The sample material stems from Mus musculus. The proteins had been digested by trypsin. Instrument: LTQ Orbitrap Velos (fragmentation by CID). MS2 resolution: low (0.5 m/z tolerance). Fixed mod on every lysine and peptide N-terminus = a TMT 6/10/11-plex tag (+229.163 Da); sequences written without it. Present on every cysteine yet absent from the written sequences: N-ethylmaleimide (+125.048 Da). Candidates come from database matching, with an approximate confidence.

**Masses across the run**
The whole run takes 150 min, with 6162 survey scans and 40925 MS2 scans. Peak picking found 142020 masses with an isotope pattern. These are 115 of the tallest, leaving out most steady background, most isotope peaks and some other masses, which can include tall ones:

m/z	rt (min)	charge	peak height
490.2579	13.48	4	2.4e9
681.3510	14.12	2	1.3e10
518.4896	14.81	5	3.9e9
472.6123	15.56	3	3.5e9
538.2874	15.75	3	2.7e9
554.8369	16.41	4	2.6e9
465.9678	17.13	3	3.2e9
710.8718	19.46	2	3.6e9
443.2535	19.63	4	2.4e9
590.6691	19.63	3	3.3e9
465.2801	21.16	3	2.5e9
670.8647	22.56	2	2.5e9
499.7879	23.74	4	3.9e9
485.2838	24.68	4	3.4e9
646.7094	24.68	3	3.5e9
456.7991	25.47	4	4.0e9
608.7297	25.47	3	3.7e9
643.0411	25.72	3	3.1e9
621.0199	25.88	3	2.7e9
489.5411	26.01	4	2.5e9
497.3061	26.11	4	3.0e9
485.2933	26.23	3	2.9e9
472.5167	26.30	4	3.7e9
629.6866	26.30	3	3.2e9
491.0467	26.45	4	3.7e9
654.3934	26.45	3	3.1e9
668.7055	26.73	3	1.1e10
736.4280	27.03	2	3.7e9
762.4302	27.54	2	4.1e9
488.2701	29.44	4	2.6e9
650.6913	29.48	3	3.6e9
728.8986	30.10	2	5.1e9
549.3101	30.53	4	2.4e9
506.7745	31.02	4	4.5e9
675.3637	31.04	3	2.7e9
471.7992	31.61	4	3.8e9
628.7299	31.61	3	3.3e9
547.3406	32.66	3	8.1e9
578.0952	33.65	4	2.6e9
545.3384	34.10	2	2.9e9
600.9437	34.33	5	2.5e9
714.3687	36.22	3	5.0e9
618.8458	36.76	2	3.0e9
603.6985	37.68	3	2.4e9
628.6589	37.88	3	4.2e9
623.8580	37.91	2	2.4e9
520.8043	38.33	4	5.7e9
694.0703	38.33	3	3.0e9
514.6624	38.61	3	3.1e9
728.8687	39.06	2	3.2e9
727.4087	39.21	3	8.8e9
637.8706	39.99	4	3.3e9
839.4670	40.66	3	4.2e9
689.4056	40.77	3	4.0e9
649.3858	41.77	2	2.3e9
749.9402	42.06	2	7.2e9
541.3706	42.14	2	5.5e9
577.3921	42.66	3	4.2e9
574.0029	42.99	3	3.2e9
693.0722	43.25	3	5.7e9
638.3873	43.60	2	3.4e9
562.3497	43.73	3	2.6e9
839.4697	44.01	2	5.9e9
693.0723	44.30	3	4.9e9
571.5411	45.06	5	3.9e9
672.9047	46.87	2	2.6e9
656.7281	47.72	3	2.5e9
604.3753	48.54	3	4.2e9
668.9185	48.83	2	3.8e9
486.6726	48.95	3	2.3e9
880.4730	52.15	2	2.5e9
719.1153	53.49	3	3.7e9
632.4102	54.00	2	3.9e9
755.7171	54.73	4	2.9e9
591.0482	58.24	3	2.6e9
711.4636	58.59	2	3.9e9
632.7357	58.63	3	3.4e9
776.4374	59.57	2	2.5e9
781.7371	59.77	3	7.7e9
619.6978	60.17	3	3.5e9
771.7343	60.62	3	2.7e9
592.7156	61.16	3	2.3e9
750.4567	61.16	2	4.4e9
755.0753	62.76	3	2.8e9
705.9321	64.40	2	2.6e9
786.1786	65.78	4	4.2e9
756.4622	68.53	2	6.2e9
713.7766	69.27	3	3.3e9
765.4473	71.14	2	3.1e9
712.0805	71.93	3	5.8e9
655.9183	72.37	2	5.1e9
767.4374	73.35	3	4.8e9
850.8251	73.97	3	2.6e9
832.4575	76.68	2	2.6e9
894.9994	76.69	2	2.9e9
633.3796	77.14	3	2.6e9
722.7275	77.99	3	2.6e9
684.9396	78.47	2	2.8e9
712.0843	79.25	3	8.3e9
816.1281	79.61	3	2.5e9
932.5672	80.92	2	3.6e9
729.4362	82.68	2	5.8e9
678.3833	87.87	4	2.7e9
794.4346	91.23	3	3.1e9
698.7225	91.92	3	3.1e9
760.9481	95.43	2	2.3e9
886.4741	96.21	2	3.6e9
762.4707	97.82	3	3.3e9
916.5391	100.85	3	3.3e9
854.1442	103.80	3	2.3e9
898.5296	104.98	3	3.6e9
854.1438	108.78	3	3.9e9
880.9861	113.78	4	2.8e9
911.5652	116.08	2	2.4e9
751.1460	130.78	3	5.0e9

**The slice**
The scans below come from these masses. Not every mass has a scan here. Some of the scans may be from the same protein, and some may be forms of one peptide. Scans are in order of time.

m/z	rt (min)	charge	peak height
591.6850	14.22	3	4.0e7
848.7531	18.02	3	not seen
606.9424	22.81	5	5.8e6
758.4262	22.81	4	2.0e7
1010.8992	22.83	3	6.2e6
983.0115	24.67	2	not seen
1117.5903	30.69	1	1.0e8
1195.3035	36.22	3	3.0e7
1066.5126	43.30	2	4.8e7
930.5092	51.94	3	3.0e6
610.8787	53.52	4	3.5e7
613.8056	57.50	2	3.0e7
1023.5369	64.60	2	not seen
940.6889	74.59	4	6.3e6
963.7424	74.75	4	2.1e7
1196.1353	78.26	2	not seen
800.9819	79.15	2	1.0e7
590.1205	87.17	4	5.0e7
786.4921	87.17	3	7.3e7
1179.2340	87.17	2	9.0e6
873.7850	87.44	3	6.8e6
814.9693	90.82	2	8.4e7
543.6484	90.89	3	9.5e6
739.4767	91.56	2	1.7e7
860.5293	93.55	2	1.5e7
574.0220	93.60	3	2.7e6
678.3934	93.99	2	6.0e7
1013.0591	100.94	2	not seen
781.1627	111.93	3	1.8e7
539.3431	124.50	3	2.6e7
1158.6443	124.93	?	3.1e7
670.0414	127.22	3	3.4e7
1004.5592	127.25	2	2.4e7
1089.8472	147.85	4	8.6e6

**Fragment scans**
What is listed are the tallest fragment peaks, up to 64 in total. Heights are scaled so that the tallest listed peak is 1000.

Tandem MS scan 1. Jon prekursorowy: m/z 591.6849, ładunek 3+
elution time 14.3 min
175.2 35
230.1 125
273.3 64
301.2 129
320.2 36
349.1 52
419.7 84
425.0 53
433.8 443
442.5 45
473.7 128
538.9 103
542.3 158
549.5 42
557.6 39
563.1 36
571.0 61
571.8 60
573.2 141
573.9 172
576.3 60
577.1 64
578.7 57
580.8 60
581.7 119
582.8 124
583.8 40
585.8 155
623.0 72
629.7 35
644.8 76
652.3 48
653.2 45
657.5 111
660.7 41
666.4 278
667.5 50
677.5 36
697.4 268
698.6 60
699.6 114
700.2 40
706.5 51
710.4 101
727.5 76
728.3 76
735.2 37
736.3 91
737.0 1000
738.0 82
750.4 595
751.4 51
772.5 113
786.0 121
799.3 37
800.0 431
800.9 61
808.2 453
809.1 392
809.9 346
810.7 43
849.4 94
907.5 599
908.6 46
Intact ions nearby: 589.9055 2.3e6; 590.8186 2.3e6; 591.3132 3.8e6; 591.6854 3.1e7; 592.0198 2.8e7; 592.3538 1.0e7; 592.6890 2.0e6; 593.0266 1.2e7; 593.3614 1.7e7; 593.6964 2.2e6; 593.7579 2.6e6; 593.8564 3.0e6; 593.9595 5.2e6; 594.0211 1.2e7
Peptide: APSGPARPLPASPAVR
Est. probability: 0.99
Assignments: 175.2 y1+, 697.4 y7+, 907.5 y9+, 737.0 y15++, 301.2 b1+, 542.3 b4+, 710.4 b6+, 433.8 b7++, 538.9 b9++, 623.0 b11++, 666.4 b12++, 750.4 b14++, 800.0 b15++, 849.4 b7-NH3+, 657.5 b12-H2O++, 273.3 a1+, 473.7 b8-NH3++ or b8-H2O++, 585.8 parent-H2O+++, 698.6 y7+ isotope, 908.6 y9+ isotope

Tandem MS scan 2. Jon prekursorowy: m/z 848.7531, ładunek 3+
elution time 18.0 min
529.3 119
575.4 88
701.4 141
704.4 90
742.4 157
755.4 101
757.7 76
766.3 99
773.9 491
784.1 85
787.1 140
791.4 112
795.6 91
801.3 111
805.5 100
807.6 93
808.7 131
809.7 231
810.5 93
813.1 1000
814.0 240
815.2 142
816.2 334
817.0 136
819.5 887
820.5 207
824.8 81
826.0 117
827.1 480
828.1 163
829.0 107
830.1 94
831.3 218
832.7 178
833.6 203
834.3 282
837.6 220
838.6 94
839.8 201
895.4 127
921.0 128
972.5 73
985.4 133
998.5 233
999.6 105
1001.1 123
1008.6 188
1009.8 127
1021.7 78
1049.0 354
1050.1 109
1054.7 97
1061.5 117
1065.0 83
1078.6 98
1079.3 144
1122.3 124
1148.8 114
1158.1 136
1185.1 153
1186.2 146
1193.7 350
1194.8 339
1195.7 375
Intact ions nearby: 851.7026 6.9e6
Peptide: ANNPEQN[Deamidated]RLSECEEQAK
Est. probability: 0.95
Assignments: 575.4 y3+, 704.4 y4+, 833.6 y5+, 1061.5 y6+, 773.9 y10++, 831.3 y11++, 895.4 y12++, 1008.6 y14++, 529.3 b3+, 755.4 b5+, 998.5 b7+, 742.4 b11++, 921.0 b13++, 985.4 b14++, 999.6 b7+ isotope

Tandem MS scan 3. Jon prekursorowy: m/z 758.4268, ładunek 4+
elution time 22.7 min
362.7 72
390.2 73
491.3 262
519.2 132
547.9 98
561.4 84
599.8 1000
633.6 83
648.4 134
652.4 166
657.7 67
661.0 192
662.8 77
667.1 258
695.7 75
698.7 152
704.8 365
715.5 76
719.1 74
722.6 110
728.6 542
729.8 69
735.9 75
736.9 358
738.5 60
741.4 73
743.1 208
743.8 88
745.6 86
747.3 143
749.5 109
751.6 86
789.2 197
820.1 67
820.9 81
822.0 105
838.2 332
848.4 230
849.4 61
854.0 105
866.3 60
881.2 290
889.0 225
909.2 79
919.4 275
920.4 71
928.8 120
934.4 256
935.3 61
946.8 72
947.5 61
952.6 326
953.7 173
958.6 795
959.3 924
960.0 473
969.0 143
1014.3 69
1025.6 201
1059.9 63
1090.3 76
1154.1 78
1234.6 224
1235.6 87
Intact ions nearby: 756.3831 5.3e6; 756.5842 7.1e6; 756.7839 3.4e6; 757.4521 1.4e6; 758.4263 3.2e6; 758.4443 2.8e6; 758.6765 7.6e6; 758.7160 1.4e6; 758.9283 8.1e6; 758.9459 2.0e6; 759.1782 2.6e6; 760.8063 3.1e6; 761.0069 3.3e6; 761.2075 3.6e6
Peptide: HKQELTEKDTTIASLEETNR
Est. probability: 0.99
Assignments: 390.2 y3+, 519.2 y4+, 648.4 y5+, 848.4 y7+, 919.4 y8+, 1234.6 y11+, 854.0 y13++, 969.0 y15++, 1025.6 y16++, 1090.3 y17++, 1154.1 y18++, 889.0 y19+++, 362.7 b2++, 491.3 b4++, 547.9 b5++, 662.8 b7++, 633.6 b10+++, 704.8 b12+++, 728.6 b13+++, 838.2 b16+++, 960.0 y15-H2O++, 849.4 y7+ isotope, 920.4 y8+ isotope, 1235.6 y11+ isotope

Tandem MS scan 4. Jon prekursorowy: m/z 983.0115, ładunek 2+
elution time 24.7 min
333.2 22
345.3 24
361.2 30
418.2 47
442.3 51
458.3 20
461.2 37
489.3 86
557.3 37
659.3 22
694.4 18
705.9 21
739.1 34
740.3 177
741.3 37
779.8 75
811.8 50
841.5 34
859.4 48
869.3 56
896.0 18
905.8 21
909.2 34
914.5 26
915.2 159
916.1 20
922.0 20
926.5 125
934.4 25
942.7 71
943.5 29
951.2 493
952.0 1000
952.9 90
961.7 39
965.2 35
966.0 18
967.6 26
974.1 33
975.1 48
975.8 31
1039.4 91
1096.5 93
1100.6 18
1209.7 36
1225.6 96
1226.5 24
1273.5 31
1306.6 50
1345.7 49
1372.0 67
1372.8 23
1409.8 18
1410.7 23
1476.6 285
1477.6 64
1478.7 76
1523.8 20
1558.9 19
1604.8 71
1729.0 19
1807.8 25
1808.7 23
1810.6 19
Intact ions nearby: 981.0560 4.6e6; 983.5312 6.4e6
Peptide: MGAP[Oxidation]GPIGIGEP[Oxidation]GQP[Oxidation]GPR
Est. probability: 0.60
Lower-ranked matches: MGAP[Oxidation]GPIGIGEP[Oxidation]GQPGP[Oxidation]R (0.15)
Assignments (top candidate): 442.3 y4+, 740.3 y7+, 1039.4 y10+, 1096.5 y11+, 1209.7 y12+, 1306.6 y13+, 1476.6 y15+, 1604.8 y17+, 361.2 b1+, 418.2 b2+, 489.3 b3+, 659.3 b5+, 1225.6 b11+, 1523.8 b14+, 1345.7 y14-H2O+, 333.2 a1+, 461.2 a3+, 841.5 a7+, 926.5 b8+ or y9+, 974.1 parent-H2O++, 741.3 y7+ isotope, 1226.5 b11+ isotope, 1477.6 y15+ isotope

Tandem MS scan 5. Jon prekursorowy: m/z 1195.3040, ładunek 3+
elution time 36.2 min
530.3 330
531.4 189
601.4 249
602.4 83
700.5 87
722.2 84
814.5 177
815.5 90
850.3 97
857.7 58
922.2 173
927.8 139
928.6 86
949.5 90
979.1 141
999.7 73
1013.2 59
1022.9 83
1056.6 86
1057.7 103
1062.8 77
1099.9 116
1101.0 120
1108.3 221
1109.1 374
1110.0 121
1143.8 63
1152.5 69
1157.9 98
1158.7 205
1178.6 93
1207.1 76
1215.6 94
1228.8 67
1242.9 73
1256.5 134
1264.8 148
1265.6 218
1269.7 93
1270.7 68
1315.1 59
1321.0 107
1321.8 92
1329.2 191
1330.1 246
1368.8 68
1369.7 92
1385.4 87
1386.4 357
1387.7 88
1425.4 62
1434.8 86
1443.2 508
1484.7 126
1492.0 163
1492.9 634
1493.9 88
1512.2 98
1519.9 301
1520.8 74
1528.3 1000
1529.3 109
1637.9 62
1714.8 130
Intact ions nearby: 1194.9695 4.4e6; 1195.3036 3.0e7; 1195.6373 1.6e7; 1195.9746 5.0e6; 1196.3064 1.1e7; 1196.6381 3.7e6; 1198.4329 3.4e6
Peptide: N[Deamidated]HKEEMSQLTGQNSGDVNVEINVAPGK
Est. probability: 0.70
Lower-ranked matches: NHKEEMSQ[Deamidated]LTGQNSGDVNVEINVAPGK (0.15)
Assignments (top candidate): 530.3 y3+, 601.4 y4+, 700.5 y5+, 814.5 y6+, 1056.6 y8+, 1269.7 y10+, 1368.8 y11+, 1178.6 y21++, 1228.8 b6+, 1714.8 b11+, 922.2 b12++, 979.1 b13++, 1022.9 b14++, 1215.6 b18++, 1264.8 b19++, 1329.2 b20++, 1443.2 b22++, 602.4 y4+ isotope, 815.5 y6+ isotope, 1270.7 y10+ isotope

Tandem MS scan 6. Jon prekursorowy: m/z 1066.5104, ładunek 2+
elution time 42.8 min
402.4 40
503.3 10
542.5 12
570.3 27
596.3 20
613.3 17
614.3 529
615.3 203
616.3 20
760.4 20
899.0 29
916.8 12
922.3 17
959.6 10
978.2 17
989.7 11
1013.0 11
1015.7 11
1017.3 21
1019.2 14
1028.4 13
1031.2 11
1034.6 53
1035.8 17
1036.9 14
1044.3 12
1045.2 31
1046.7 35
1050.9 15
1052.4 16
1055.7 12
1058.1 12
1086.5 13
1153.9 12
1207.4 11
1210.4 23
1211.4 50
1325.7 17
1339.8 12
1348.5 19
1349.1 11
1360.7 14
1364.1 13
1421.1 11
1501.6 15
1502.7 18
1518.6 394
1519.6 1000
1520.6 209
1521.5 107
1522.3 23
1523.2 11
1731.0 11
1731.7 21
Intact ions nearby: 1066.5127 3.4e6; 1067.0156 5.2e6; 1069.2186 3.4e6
Peptide: ATPDPPNPSGQCPICR
Est. probability: 0.90
Assignments: 1210.4 y9+, 1518.6 y12+, 402.4 b2+, 614.3 b4+, 1519.6 b12+, 615.3 b4+ isotope, 1520.6 b12+ isotope

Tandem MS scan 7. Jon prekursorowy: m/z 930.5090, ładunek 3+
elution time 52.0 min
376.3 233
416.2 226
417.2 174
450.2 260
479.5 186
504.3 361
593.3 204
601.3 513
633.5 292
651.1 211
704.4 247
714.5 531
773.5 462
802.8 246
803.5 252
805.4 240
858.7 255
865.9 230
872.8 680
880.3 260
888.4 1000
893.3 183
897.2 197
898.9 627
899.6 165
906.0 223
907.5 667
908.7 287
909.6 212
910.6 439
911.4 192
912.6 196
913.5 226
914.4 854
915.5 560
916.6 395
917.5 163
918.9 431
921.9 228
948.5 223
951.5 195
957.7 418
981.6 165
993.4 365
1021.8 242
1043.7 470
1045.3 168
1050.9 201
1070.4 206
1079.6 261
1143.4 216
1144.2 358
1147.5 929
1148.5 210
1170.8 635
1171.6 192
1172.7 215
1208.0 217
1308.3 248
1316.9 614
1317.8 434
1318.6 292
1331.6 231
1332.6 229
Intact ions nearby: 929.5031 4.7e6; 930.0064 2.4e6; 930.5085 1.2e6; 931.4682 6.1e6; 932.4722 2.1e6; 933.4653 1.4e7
Peptide: RVTLFTPQGATGGCIGATAEGAK
Est. probability: 0.99
Assignments: 376.3 y1+, 504.3 y3+, 633.5 y4+, 704.4 y5+, 805.4 y6+, 1331.6 y11+, 921.9 y17++, 1172.7 b8+, 651.1 b10++, 872.8 b14++, 957.7 b16++, 993.4 b17++, 1043.7 b18++, 1208.0 b22++, 948.5 b16-H2O++, 1332.6 y11+ isotope

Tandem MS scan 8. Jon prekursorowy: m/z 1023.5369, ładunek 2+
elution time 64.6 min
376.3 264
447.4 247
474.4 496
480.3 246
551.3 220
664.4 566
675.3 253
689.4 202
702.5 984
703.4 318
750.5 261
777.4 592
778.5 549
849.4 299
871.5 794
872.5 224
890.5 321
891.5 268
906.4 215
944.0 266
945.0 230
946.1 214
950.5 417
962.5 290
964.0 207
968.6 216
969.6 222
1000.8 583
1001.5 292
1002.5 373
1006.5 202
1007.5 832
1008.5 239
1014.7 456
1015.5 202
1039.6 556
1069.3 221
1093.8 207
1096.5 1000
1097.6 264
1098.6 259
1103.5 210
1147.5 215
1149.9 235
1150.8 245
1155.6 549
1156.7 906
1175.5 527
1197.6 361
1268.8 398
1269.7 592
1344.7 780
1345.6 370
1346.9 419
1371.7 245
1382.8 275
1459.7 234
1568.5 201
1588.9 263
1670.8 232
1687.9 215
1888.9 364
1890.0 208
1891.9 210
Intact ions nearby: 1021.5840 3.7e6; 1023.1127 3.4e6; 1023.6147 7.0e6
Peptide: EDIDFTGPAPVCAK
Est. probability: 0.99
Assignments: 376.3 y1+, 447.4 y2+, 675.3 y3+, 871.5 y5+, 1039.6 y7+, 1096.5 y8+, 1197.6 y9+, 1344.7 y10+, 1459.7 y11+, 1687.9 y13+, 474.4 b2+, 702.5 b4+, 849.4 b5+, 950.5 b6+, 1007.5 b7+, 1175.5 b9+, 1371.7 b11+, 1670.8 b13+, 1014.7 parent-H2O++, 703.4 b4+ isotope, 872.5 y5+ isotope, 1008.5 b7+ isotope, 1097.6 y8+ isotope, 1345.6 y10+ isotope

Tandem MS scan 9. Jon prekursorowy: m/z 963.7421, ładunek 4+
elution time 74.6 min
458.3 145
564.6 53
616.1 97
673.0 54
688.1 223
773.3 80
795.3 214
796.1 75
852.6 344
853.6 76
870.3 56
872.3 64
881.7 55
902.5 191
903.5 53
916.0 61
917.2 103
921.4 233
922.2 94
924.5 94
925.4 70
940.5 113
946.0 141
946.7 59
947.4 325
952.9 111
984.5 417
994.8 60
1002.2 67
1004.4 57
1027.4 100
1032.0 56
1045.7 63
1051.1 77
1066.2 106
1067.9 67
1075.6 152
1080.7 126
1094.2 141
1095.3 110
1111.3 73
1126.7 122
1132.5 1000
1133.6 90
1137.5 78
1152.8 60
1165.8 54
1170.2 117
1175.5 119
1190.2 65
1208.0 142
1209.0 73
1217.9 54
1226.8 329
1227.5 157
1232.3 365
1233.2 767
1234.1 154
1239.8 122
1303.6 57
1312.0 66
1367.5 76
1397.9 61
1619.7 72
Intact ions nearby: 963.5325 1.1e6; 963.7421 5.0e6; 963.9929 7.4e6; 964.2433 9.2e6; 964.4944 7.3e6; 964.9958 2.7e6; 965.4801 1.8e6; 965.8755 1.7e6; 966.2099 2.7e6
Peptide: NVGIFLKNEDDEEEEEEKDEAEDLLGR
Est. probability: 0.99
Assignments: 458.3 y4+, 773.3 y7+, 902.5 y8+, 688.1 y10++, 881.7 y13++, 1190.2 y18++, 1080.7 y23+++, 1137.5 y25+++, 616.1 b7++, 673.0 b8++, 795.3 b10++, 852.6 b11++, 917.2 b12++, 1175.5 b16++, 1239.8 b17++, 984.5 b19+++, 1027.4 b20+++, 1094.2 b22+++, 1208.0 b25+++, 1226.8 b26+++, 1066.2 y16-H2O++, 946.0 y14++ or b18+++, 1132.5 y17++ or b23+++, 1170.2 b24+++ or y26+++, 903.5 y8+ isotope

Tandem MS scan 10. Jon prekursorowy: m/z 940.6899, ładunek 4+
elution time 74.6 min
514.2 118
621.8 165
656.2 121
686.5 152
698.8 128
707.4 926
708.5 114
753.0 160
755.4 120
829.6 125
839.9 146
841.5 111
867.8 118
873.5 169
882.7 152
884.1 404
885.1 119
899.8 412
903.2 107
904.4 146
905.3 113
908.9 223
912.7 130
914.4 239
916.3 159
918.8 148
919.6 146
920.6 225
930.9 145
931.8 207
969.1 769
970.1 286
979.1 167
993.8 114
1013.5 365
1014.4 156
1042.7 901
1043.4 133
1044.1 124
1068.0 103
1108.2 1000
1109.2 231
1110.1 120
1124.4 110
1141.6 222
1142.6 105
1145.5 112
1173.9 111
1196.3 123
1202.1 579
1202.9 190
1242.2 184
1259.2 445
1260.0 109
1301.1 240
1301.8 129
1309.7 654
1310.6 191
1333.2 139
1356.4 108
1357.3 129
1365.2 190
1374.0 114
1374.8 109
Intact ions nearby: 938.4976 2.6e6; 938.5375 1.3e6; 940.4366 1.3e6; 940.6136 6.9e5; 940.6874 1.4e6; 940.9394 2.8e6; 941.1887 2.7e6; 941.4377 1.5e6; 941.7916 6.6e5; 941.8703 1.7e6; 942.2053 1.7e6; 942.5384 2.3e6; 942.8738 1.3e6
Peptide: QGVATCVQTNGMMFGIFDGHGGHACAQAVSER selected as M+1
Est. probability: 0.85
Assignments: 1310.6 y12+, 753.0 y14++, 884.1 y16++, 969.1 y18++, 1042.7 y19++, 1108.2 y20++, 1202.1 y22++, 1259.2 y23++, 1309.7 y24++, 514.2 b3+, 686.5 b5+, 914.4 b6+, 1013.5 b7+, 1141.6 b8+, 707.4 b11++, 1014.4 b7+ isotope, 1142.6 b8+ isotope

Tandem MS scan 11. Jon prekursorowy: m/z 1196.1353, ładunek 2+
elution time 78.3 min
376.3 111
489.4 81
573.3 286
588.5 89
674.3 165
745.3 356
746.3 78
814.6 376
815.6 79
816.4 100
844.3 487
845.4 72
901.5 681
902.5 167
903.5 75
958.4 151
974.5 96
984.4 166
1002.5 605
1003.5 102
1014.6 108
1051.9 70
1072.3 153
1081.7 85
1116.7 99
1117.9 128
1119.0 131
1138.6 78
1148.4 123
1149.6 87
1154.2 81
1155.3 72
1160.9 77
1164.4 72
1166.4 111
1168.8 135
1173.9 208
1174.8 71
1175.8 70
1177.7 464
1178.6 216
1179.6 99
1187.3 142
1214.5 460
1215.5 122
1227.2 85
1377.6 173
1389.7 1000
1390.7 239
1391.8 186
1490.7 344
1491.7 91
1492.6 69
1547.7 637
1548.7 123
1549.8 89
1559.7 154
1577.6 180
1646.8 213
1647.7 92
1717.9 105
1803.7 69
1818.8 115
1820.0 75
Peptide: CDTAVGTPDYISPEVLK
Est. probability: 0.99
Assignments: 376.3 y1+, 489.4 y2+, 588.5 y3+, 814.6 y5+, 1014.6 y7+, 1177.7 y8+, 1389.7 y10+, 1547.7 y12+, 1646.8 y13+, 1717.9 y14+, 1818.8 y15+, 573.3 b2+, 674.3 b3+, 745.3 b4+, 844.3 b5+, 1002.5 b7+, 1214.5 b9+, 1377.6 b10+, 1577.6 b12+, 1803.7 b14+, 984.4 b7-H2O+, 1559.7 b12-H2O+, 816.4 a5+, 974.5 a7+, 901.5 y6+ or b6+, 1490.7 y11+ or b11+, 1187.3 parent-H2O++, 746.3 b4+ isotope, 815.6 y5+ isotope, 845.4 b5+ isotope, 1003.5 b7+ isotope, 1178.6 y8+ isotope, 1215.5 b9+ isotope, 1390.7 y10+ isotope, 1548.7 y12+ isotope, 1647.7 y13+ isotope, 1820.0 y15+ isotope

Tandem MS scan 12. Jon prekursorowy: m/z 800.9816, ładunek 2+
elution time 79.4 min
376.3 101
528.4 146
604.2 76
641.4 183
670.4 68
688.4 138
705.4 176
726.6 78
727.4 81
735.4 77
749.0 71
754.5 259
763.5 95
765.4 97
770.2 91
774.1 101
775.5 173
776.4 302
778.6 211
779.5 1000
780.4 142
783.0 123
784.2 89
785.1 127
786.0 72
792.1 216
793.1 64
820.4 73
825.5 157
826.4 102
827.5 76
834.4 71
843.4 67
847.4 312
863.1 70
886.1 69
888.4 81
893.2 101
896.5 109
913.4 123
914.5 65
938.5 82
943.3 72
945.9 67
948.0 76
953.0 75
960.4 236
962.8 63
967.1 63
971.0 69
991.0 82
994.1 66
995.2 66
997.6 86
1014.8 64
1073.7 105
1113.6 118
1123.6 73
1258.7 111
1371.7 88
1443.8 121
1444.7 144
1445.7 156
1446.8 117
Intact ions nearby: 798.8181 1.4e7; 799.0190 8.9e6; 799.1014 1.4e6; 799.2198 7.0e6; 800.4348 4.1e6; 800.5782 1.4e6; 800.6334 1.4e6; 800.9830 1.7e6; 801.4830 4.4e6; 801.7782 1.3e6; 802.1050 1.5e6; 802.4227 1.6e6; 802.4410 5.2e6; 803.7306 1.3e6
Peptide: LGQLLAATCK
Est. probability: 0.99
Assignments: 376.3 y1+, 604.2 y2+, 705.4 y3+, 776.4 y4+, 847.4 y5+, 960.4 y6+, 1073.7 y7+, 1258.7 y9+, 528.4 b3+, 641.4 b4+, 754.5 b5+, 825.5 b6+, 896.5 b7+, 997.6 b8+, 688.4 y3-NH3+, 792.1 parent-H2O++, 826.4 b6+ isotope

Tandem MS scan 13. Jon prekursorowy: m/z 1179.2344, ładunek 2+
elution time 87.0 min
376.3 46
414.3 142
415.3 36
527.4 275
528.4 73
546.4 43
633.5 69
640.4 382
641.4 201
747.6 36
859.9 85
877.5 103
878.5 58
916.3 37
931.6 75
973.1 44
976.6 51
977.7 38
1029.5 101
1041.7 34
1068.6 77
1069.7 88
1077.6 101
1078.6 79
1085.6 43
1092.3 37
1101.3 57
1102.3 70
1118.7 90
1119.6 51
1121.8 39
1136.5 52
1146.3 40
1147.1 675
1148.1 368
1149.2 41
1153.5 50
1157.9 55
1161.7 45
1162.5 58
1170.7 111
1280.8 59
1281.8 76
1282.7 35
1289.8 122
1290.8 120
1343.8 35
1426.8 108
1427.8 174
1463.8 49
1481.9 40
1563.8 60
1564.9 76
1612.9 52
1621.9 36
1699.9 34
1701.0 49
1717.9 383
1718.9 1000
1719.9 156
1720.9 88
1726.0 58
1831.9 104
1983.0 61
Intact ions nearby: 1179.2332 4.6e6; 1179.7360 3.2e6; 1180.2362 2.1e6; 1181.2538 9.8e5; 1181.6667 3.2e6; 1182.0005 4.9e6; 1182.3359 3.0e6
Peptide: ALLLPGHHLVTVMLSGIK
Est. probability: 0.99
Assignments: 376.3 y1+, 546.4 y3+, 633.5 y4+, 877.5 y6+, 976.6 y7+, 1077.6 y8+, 1289.8 y10+, 1426.8 y11+, 1563.8 y12+, 1717.9 y14+, 859.9 y14++, 916.3 y15++, 1029.5 y17++, 414.3 b2+, 527.4 b3+, 640.4 b4+, 931.6 b7+, 1068.6 b8+, 1280.8 b10+, 1699.9 y14-H2O+, 1701.0 y14-NH3+, 1463.8 b12-NH3+, 415.3 b2+ isotope, 641.4 b4+ isotope, 878.5 y6+ isotope, 977.7 y7+ isotope, 1078.6 y8+ isotope, 1290.8 y10+ isotope

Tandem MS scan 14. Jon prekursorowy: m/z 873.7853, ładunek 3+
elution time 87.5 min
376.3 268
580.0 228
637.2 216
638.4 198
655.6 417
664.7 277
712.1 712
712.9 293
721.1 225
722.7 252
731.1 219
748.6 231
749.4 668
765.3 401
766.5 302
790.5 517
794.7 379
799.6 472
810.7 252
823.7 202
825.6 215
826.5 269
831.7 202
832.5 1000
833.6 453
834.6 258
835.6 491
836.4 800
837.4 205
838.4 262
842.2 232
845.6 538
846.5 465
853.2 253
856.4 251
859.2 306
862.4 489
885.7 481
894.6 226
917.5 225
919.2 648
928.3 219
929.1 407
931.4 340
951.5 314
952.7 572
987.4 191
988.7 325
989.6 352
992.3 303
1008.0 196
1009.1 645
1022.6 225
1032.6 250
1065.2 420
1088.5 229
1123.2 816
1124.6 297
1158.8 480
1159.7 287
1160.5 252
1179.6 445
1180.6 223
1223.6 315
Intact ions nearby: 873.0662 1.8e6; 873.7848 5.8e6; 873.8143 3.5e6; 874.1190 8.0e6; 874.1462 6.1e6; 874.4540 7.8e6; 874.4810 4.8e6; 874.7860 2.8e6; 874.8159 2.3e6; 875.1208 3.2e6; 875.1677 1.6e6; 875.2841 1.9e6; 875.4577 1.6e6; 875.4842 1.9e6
Peptide: HLMALTM[Oxidation]DPLQTASVQWFER
Est. probability: 0.65
Lower-ranked matches: HLM[Oxidation]ALTMDPLQTASVQWFER (0.25)
Assignments (top candidate): 637.2 y4+, 765.3 y5+, 951.5 y7+, 1022.6 y8+, 862.4 y14++, 580.0 b8++, 749.4 b11++, 799.6 b12++, 928.3 b15++, 992.3 b16++, 1158.8 b18++, 1223.6 b19++

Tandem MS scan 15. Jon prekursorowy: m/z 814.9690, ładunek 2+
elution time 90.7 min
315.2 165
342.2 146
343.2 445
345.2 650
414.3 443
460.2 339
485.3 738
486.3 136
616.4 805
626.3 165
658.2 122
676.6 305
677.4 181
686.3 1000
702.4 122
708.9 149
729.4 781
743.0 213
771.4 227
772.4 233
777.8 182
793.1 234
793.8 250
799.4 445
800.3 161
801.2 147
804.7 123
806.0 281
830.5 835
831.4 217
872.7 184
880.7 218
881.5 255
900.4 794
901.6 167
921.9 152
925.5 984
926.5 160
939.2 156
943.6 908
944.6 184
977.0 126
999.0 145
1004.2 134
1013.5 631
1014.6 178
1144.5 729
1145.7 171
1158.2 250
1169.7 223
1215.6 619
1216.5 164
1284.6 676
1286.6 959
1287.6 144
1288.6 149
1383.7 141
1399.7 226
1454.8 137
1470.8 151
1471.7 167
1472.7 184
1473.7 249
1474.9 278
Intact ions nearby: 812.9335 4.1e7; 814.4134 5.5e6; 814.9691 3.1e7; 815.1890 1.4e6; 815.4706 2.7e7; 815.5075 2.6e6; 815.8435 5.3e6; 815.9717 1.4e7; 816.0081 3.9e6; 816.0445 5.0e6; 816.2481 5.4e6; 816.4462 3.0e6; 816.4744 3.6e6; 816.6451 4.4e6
Peptide: LAAMLTLPEDVAR
Est. probability: 0.99
Assignments: 345.2 y3+, 460.2 y4+, 686.3 y6+, 799.4 y7+, 900.4 y8+, 1013.5 y9+, 1144.5 y10+, 1215.6 y11+, 1286.6 y12+, 343.2 b1+, 414.3 b2+, 485.3 b3+, 616.4 b4+, 729.4 b5+, 830.5 b6+, 943.6 b7+, 1169.7 b9+, 1284.6 b10+, 1383.7 b11+, 1454.8 b12+, 315.2 a1+, 806.0 parent-H2O++, 486.3 b3+ isotope, 800.3 y7+ isotope, 831.4 b6+ isotope, 901.6 y8+ isotope, 944.6 b7+ isotope, 1014.6 y9+ isotope, 1145.7 y10+ isotope, 1216.5 y11+ isotope, 1287.6 y12+ isotope

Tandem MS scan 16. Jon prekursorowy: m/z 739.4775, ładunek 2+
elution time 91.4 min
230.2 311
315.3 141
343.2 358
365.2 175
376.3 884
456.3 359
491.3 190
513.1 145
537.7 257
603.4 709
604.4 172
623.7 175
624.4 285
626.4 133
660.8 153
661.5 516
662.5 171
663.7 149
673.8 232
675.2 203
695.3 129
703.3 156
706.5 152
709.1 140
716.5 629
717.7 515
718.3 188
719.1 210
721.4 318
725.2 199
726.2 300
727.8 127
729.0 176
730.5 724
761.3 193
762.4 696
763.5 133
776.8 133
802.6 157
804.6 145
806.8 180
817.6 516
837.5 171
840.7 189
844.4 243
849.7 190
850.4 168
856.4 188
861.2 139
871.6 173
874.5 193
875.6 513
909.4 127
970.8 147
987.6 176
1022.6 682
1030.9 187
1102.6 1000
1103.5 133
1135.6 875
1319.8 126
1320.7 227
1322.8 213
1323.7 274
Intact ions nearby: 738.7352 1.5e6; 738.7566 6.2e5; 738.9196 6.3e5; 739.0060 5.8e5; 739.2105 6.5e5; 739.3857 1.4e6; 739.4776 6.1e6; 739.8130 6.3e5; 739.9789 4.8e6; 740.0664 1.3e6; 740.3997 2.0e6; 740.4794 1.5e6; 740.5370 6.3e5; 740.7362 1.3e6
Peptide: ILFLTGIDK
Est. probability: 0.99
Assignments: 376.3 y1+, 491.3 y2+, 661.5 y4+, 762.4 y5+, 875.6 y6+, 1022.6 y7+, 1135.6 y8+, 343.2 b1+, 456.3 b2+, 603.4 b3+, 716.5 b4+, 817.6 b5+, 874.5 b6+, 987.6 b7+, 1102.6 b8+, 315.3 a1+, 730.5 parent-H2O++, 662.5 y4+ isotope, 763.5 y5+ isotope, 1103.5 b8+ isotope

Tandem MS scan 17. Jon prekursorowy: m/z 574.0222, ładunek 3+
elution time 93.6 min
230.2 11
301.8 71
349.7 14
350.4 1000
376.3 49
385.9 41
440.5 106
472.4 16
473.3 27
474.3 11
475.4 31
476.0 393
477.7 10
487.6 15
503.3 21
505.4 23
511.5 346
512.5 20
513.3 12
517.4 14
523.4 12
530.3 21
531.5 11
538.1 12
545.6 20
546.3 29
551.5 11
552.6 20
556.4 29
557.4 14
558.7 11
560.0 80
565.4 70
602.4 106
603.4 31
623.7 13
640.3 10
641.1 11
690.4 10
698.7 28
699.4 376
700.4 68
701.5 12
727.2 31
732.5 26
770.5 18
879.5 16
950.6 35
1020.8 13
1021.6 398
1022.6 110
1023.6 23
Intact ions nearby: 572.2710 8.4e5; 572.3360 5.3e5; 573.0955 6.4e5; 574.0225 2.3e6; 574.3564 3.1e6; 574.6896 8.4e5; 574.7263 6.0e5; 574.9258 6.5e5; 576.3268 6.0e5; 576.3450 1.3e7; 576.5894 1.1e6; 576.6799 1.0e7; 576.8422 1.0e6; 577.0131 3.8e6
Peptide: LYILFAAPPEK
Est. probability: 0.99
Assignments: 376.3 y1+, 505.4 y2+, 602.4 y3+, 301.8 y3++, 699.4 y4+, 350.4 y4++, 770.5 y5+, 385.9 y5++, 732.5 b4+, 879.5 b5+, 440.5 b5++, 950.6 b6+, 476.0 b6++, 1021.6 b7+, 511.5 b7++, 560.0 b8++, 603.4 y3+ isotope, 700.4 y4+ isotope, 1022.6 b7+ isotope

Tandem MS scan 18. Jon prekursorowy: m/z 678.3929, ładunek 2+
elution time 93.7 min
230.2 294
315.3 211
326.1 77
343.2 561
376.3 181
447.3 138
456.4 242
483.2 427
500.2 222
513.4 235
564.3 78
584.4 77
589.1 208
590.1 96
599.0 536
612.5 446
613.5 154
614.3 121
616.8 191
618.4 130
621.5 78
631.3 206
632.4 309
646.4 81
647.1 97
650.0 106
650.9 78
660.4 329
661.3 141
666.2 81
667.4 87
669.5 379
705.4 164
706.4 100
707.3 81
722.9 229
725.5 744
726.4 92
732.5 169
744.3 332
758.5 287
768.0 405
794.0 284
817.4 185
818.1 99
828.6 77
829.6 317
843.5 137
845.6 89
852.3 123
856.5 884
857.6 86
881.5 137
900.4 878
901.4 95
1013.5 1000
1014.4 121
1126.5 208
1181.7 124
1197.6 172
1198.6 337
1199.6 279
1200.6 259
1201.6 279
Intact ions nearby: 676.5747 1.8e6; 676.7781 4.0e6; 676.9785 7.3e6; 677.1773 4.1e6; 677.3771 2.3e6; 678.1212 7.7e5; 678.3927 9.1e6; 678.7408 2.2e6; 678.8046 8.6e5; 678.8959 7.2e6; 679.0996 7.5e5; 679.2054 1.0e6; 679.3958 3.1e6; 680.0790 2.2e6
Peptide: LLGVLMPCR
Est. probability: 0.99
Assignments: 500.2 y3+, 631.3 y4+, 744.3 y5+, 843.5 y6+, 900.4 y7+, 1013.5 y8+, 343.2 b1+, 456.4 b2+, 513.4 b3+, 612.5 b4+, 725.5 b5+, 856.5 b6+, 1181.7 b8+, 483.2 y3-NH3+, 315.3 a1+, 584.4 a4+, 828.6 a6+, 669.5 parent-H2O++, 613.5 b4+ isotope, 726.4 b5+ isotope, 857.6 b6+ isotope, 901.4 y7+ isotope, 1014.4 y8+ isotope

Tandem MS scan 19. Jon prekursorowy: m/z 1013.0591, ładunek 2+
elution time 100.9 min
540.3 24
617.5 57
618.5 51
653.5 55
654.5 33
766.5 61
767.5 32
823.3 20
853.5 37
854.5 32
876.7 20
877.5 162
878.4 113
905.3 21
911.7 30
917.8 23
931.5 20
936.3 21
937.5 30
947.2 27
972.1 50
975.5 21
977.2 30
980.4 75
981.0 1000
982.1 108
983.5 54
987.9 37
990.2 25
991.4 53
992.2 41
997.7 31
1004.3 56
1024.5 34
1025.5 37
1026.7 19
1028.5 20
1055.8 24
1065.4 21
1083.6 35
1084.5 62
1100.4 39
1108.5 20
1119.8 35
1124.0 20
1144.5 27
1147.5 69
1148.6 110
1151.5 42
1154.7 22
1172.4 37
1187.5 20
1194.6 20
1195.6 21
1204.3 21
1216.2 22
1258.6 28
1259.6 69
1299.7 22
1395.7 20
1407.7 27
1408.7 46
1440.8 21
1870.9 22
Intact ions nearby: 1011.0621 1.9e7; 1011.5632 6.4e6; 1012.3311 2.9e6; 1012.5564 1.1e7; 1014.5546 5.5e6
Peptide: FYLLSM[Oxidation]FPYPSGK selected as M+1
Est. probability: 0.99
Assignments: 617.5 y4+, 877.5 y6+, 1024.5 y7+, 1258.6 y9+, 540.3 b2+, 653.5 b3+, 766.5 b4+, 853.5 b5+, 1147.5 b7+, 1407.7 b9+, 767.5 b4+ isotope, 878.4 y6+ isotope

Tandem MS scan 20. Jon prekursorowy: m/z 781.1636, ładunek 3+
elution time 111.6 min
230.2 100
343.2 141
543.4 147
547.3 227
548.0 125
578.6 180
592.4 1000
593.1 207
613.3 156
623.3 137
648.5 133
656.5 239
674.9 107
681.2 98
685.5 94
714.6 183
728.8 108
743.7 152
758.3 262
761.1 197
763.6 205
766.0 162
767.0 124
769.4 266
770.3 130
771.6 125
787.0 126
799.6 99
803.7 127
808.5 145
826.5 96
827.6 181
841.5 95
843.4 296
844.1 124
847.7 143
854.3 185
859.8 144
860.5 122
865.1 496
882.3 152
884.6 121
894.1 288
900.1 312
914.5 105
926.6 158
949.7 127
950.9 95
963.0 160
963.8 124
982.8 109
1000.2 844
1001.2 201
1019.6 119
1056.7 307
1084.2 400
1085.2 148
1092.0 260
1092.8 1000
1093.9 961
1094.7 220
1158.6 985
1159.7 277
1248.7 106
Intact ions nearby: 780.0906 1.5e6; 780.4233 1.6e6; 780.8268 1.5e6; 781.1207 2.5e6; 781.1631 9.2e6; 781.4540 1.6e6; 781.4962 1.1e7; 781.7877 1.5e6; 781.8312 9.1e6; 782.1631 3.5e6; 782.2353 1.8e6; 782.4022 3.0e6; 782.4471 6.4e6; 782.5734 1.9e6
Peptide: ITVLIGKPFSTLPVLER
Est. probability: 0.99
Assignments: 613.3 y5+, 827.6 y7+, 914.5 y8+, 1158.6 y10+, 787.0 y12++, 843.4 y13++, 900.1 y14++, 949.7 y15++, 1000.2 y16++, 343.2 b1+, 543.4 b3+, 656.5 b4+, 769.4 b5+, 826.5 b6+, 592.4 b7++, 714.6 b9++, 865.1 b12++, 963.0 b14++, 1019.6 b15++, 1084.2 b16++, 799.6 b11-H2O++, 758.3 b10++ or y11++, 808.5 b11++ or b6-H2O+, 770.3 b5+ isotope, 1159.7 y10+ isotope

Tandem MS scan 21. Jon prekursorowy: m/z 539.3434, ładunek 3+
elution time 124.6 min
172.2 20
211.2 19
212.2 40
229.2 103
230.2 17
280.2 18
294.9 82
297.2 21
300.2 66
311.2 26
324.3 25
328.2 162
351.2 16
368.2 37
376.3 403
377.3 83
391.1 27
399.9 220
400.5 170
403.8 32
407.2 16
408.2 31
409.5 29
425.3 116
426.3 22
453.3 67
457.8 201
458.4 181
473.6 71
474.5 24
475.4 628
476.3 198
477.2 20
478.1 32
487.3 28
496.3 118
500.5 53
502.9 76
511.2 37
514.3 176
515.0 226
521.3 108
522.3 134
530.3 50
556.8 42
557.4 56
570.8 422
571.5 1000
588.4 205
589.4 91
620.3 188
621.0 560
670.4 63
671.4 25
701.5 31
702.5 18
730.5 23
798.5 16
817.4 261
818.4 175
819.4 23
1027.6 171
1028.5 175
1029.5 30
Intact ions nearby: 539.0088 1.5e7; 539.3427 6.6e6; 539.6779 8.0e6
Peptide: MLNVARLNVK
Est. probability: 0.90
Lower-ranked matches: CLVFPLIVK selected as M+1 (0.05)
Assignments (top candidate): 376.3 y1+, 475.4 y2+, 1028.5 y7+, 515.0 y7++, 588.4 b3+, 457.8 b6++, 1027.6 b7+, 514.3 b7++, 621.0 b9++, 670.4 b4-NH3+, 571.5 b8++ or y3-H2O+, 377.3 y1+ isotope, 476.3 y2+ isotope, 671.4 b4-NH3+ isotope, 1029.5 y7+ isotope

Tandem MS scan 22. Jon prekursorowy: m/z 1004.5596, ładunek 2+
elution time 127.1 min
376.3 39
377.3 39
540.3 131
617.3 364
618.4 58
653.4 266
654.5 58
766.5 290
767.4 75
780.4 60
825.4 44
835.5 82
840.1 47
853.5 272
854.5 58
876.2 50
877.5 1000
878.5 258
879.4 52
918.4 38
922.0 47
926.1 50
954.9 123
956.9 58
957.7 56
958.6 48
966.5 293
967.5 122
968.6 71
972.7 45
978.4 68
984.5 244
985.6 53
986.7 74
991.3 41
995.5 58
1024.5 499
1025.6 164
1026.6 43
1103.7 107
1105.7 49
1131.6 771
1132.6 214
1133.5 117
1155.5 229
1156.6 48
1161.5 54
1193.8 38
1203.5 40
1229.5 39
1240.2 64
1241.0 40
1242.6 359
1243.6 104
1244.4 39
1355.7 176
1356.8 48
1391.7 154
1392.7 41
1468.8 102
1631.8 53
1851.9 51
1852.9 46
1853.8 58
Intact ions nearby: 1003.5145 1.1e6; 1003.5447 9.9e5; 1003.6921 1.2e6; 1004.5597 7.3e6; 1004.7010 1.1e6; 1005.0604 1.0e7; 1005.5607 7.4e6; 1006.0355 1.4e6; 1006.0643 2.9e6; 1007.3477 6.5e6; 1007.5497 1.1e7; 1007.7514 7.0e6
Peptide: FYLLSMFPYPSGK
Est. probability: 0.99
Assignments: 376.3 y1+, 617.3 y4+, 780.4 y5+, 877.5 y6+, 1024.5 y7+, 1155.5 y8+, 1242.6 y9+, 1355.7 y10+, 1468.8 y11+, 1631.8 y12+, 540.3 b2+, 653.4 b3+, 766.5 b4+, 853.5 b5+, 984.5 b6+, 1131.6 b7+, 1391.7 b9+, 835.5 b5-H2O+, 966.5 b6-H2O+, 825.4 a5+, 995.5 parent-H2O++, 618.4 y4+ isotope, 654.5 b3+ isotope, 767.4 b4+ isotope, 854.5 b5+ isotope, 878.5 y6+ isotope, 967.5 b6-H2O+ isotope, 985.6 b6+ isotope, 1025.6 y7+ isotope, 1132.6 b7+ isotope, 1156.6 y8+ isotope, 1243.6 y9+ isotope, 1356.8 y10+ isotope, 1392.7 b9+ isotope

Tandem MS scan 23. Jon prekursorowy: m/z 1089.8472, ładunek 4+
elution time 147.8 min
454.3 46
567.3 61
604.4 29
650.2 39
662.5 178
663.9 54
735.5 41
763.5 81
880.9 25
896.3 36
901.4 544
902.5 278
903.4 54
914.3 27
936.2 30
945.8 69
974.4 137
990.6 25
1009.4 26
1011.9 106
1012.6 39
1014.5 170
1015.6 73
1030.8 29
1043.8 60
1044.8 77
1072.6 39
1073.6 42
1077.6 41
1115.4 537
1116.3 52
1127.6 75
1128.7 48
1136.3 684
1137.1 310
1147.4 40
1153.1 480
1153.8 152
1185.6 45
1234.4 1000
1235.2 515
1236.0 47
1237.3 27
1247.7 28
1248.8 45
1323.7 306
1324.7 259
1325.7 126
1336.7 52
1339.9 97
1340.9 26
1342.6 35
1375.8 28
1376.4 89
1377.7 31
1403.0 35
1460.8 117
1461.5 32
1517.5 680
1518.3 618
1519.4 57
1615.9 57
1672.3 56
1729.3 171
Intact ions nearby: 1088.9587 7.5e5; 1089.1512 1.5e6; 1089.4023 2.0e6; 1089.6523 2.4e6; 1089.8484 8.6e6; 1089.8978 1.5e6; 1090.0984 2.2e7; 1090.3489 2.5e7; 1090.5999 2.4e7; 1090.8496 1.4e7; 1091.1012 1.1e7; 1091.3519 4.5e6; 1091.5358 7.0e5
Peptide: YWGTPIPIVHCPACGPVPVPLQDLPVILPSIASLTGR
Est. probability: 0.90
Assignments: 604.4 y6+, 901.4 y9+, 1014.5 y10+, 1127.6 y11+, 1323.7 y13+, 662.5 y13++, 945.8 y18++, 1043.8 y20++, 1136.3 b17++, 1234.4 b19++, 1460.8 b23++, 1517.5 b24++, 1375.8 b10-H2O+, 902.5 y9+ isotope, 1015.6 y10+ isotope, 1128.7 y11+ isotope, 1324.7 y13+ isotope

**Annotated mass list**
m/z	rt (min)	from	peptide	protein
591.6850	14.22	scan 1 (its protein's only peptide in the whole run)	APSGPARPLPASPAVR	Adam12 (rests on one peptide)
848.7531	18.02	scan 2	ANNPEQN[Deamidated]RLSECEEQAK	Snd1
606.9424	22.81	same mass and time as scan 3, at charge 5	HKQELTEKDTTIASLEETNR	Rock2
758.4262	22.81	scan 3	HKQELTEKDTTIASLEETNR	Rock2
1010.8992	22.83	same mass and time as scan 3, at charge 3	HKQELTEKDTTIASLEETNR	Rock2
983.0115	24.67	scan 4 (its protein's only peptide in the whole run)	MGAP[Oxidation]GPIGIGEP[Oxidation]GQP[Oxidation]GPR (uncertain)	Col28a1, if the peptide is right (rests on one peptide)
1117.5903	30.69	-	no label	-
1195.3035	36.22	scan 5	N[Deamidated]HKEEMSQLTGQNSGDVNVEINVAPGK (site uncertain)	KRT9 of Homo sapiens (or a close relative), a contaminant
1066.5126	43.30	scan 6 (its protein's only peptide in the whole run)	ATPDPPNPSGQCPICR	Mrps18a (rests on one peptide)
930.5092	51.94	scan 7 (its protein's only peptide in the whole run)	RVTLFTPQGATGGCIGATAEGAK	Upf3b (rests on one peptide)
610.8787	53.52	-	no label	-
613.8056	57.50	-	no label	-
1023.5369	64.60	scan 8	EDIDFTGPAPVCAK	Lars2
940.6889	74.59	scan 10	QGVATCVQTNGMMFGIFDGHGGHACAQAVSER selected as M+1	Pdp2
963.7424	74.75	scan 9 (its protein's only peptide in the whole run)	NVGIFLKNEDDEEEEEEKDEAEDLLGR	Supt16h (rests on one peptide)
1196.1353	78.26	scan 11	CDTAVGTPDYISPEVLK	Rock2 (or a close relative)
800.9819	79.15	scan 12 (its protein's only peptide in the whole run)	LGQLLAATCK	Ints8 (rests on one peptide)
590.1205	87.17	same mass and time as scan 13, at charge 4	ALLLPGHHLVTVMLSGIK	Snd1
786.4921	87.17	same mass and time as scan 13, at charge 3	ALLLPGHHLVTVMLSGIK	Snd1
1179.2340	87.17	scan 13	ALLLPGHHLVTVMLSGIK	Snd1
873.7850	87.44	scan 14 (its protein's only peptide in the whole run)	HLMALTM[Oxidation]DPLQTASVQWFER (site uncertain)	Adsl (rests on one peptide)
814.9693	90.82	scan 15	LAAMLTLPEDVAR	Pdp2
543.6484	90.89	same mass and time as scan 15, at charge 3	LAAMLTLPEDVAR	Pdp2
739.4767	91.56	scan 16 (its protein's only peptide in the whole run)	ILFLTGIDK	Adgre1 (rests on one peptide)
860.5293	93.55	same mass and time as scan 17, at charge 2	LYILFAAPPEK	Lars2
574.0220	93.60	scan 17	LYILFAAPPEK	Lars2
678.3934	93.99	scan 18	LLGVLMPCR	Pdp2
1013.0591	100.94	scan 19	FYLLSM[Oxidation]FPYPSGK selected as M+1	Lars2
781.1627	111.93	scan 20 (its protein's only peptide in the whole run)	ITVLIGKPFSTLPVLER	Tafazzin (rests on one peptide)
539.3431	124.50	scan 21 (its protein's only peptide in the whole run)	MLNVARLNVK	Ticrr (rests on one peptide)
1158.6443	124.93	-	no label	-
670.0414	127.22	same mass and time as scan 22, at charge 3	FYLLSMFPYPSGK	Lars2
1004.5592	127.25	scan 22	FYLLSMFPYPSGK	Lars2
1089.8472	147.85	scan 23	YWGTPIPIVHCPACGPVPVPLQDLPVILPSIASLTGR	Lars2

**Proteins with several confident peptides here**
- Scans 2 and 13: 2 peptides of Staphylococcal nuclease domain-containing protein 1 (Snd1, Q78PY7). These scans cover residues 141-157 and 210-227 of its 910 residues.
- Scans 3 and 11: 2 peptides of Rho-associated protein kinase 2 (Rock2, P70336). These scans cover residues 247-263 and 957-976 of its 1388 residues. 1 of the peptides could also come from a close relative.
- Scans 8, 17, 19, 22 and 23: 4 peptides of Probable leucine--tRNA ligase, mitochondrial (Lars2, Q8VDC0). These scans cover residues 83-95, 453-489, 614-627 and 663-673 of its 902 residues.
- Scans 10, 15 and 18: 3 peptides of [Pyruvate dehydrogenase [acetyl-transferring]]-phosphatase 2, mitochondrial (Pdp2, Q504M2). These scans cover residues 127-158, 341-349 and 495-507 of its 532 residues.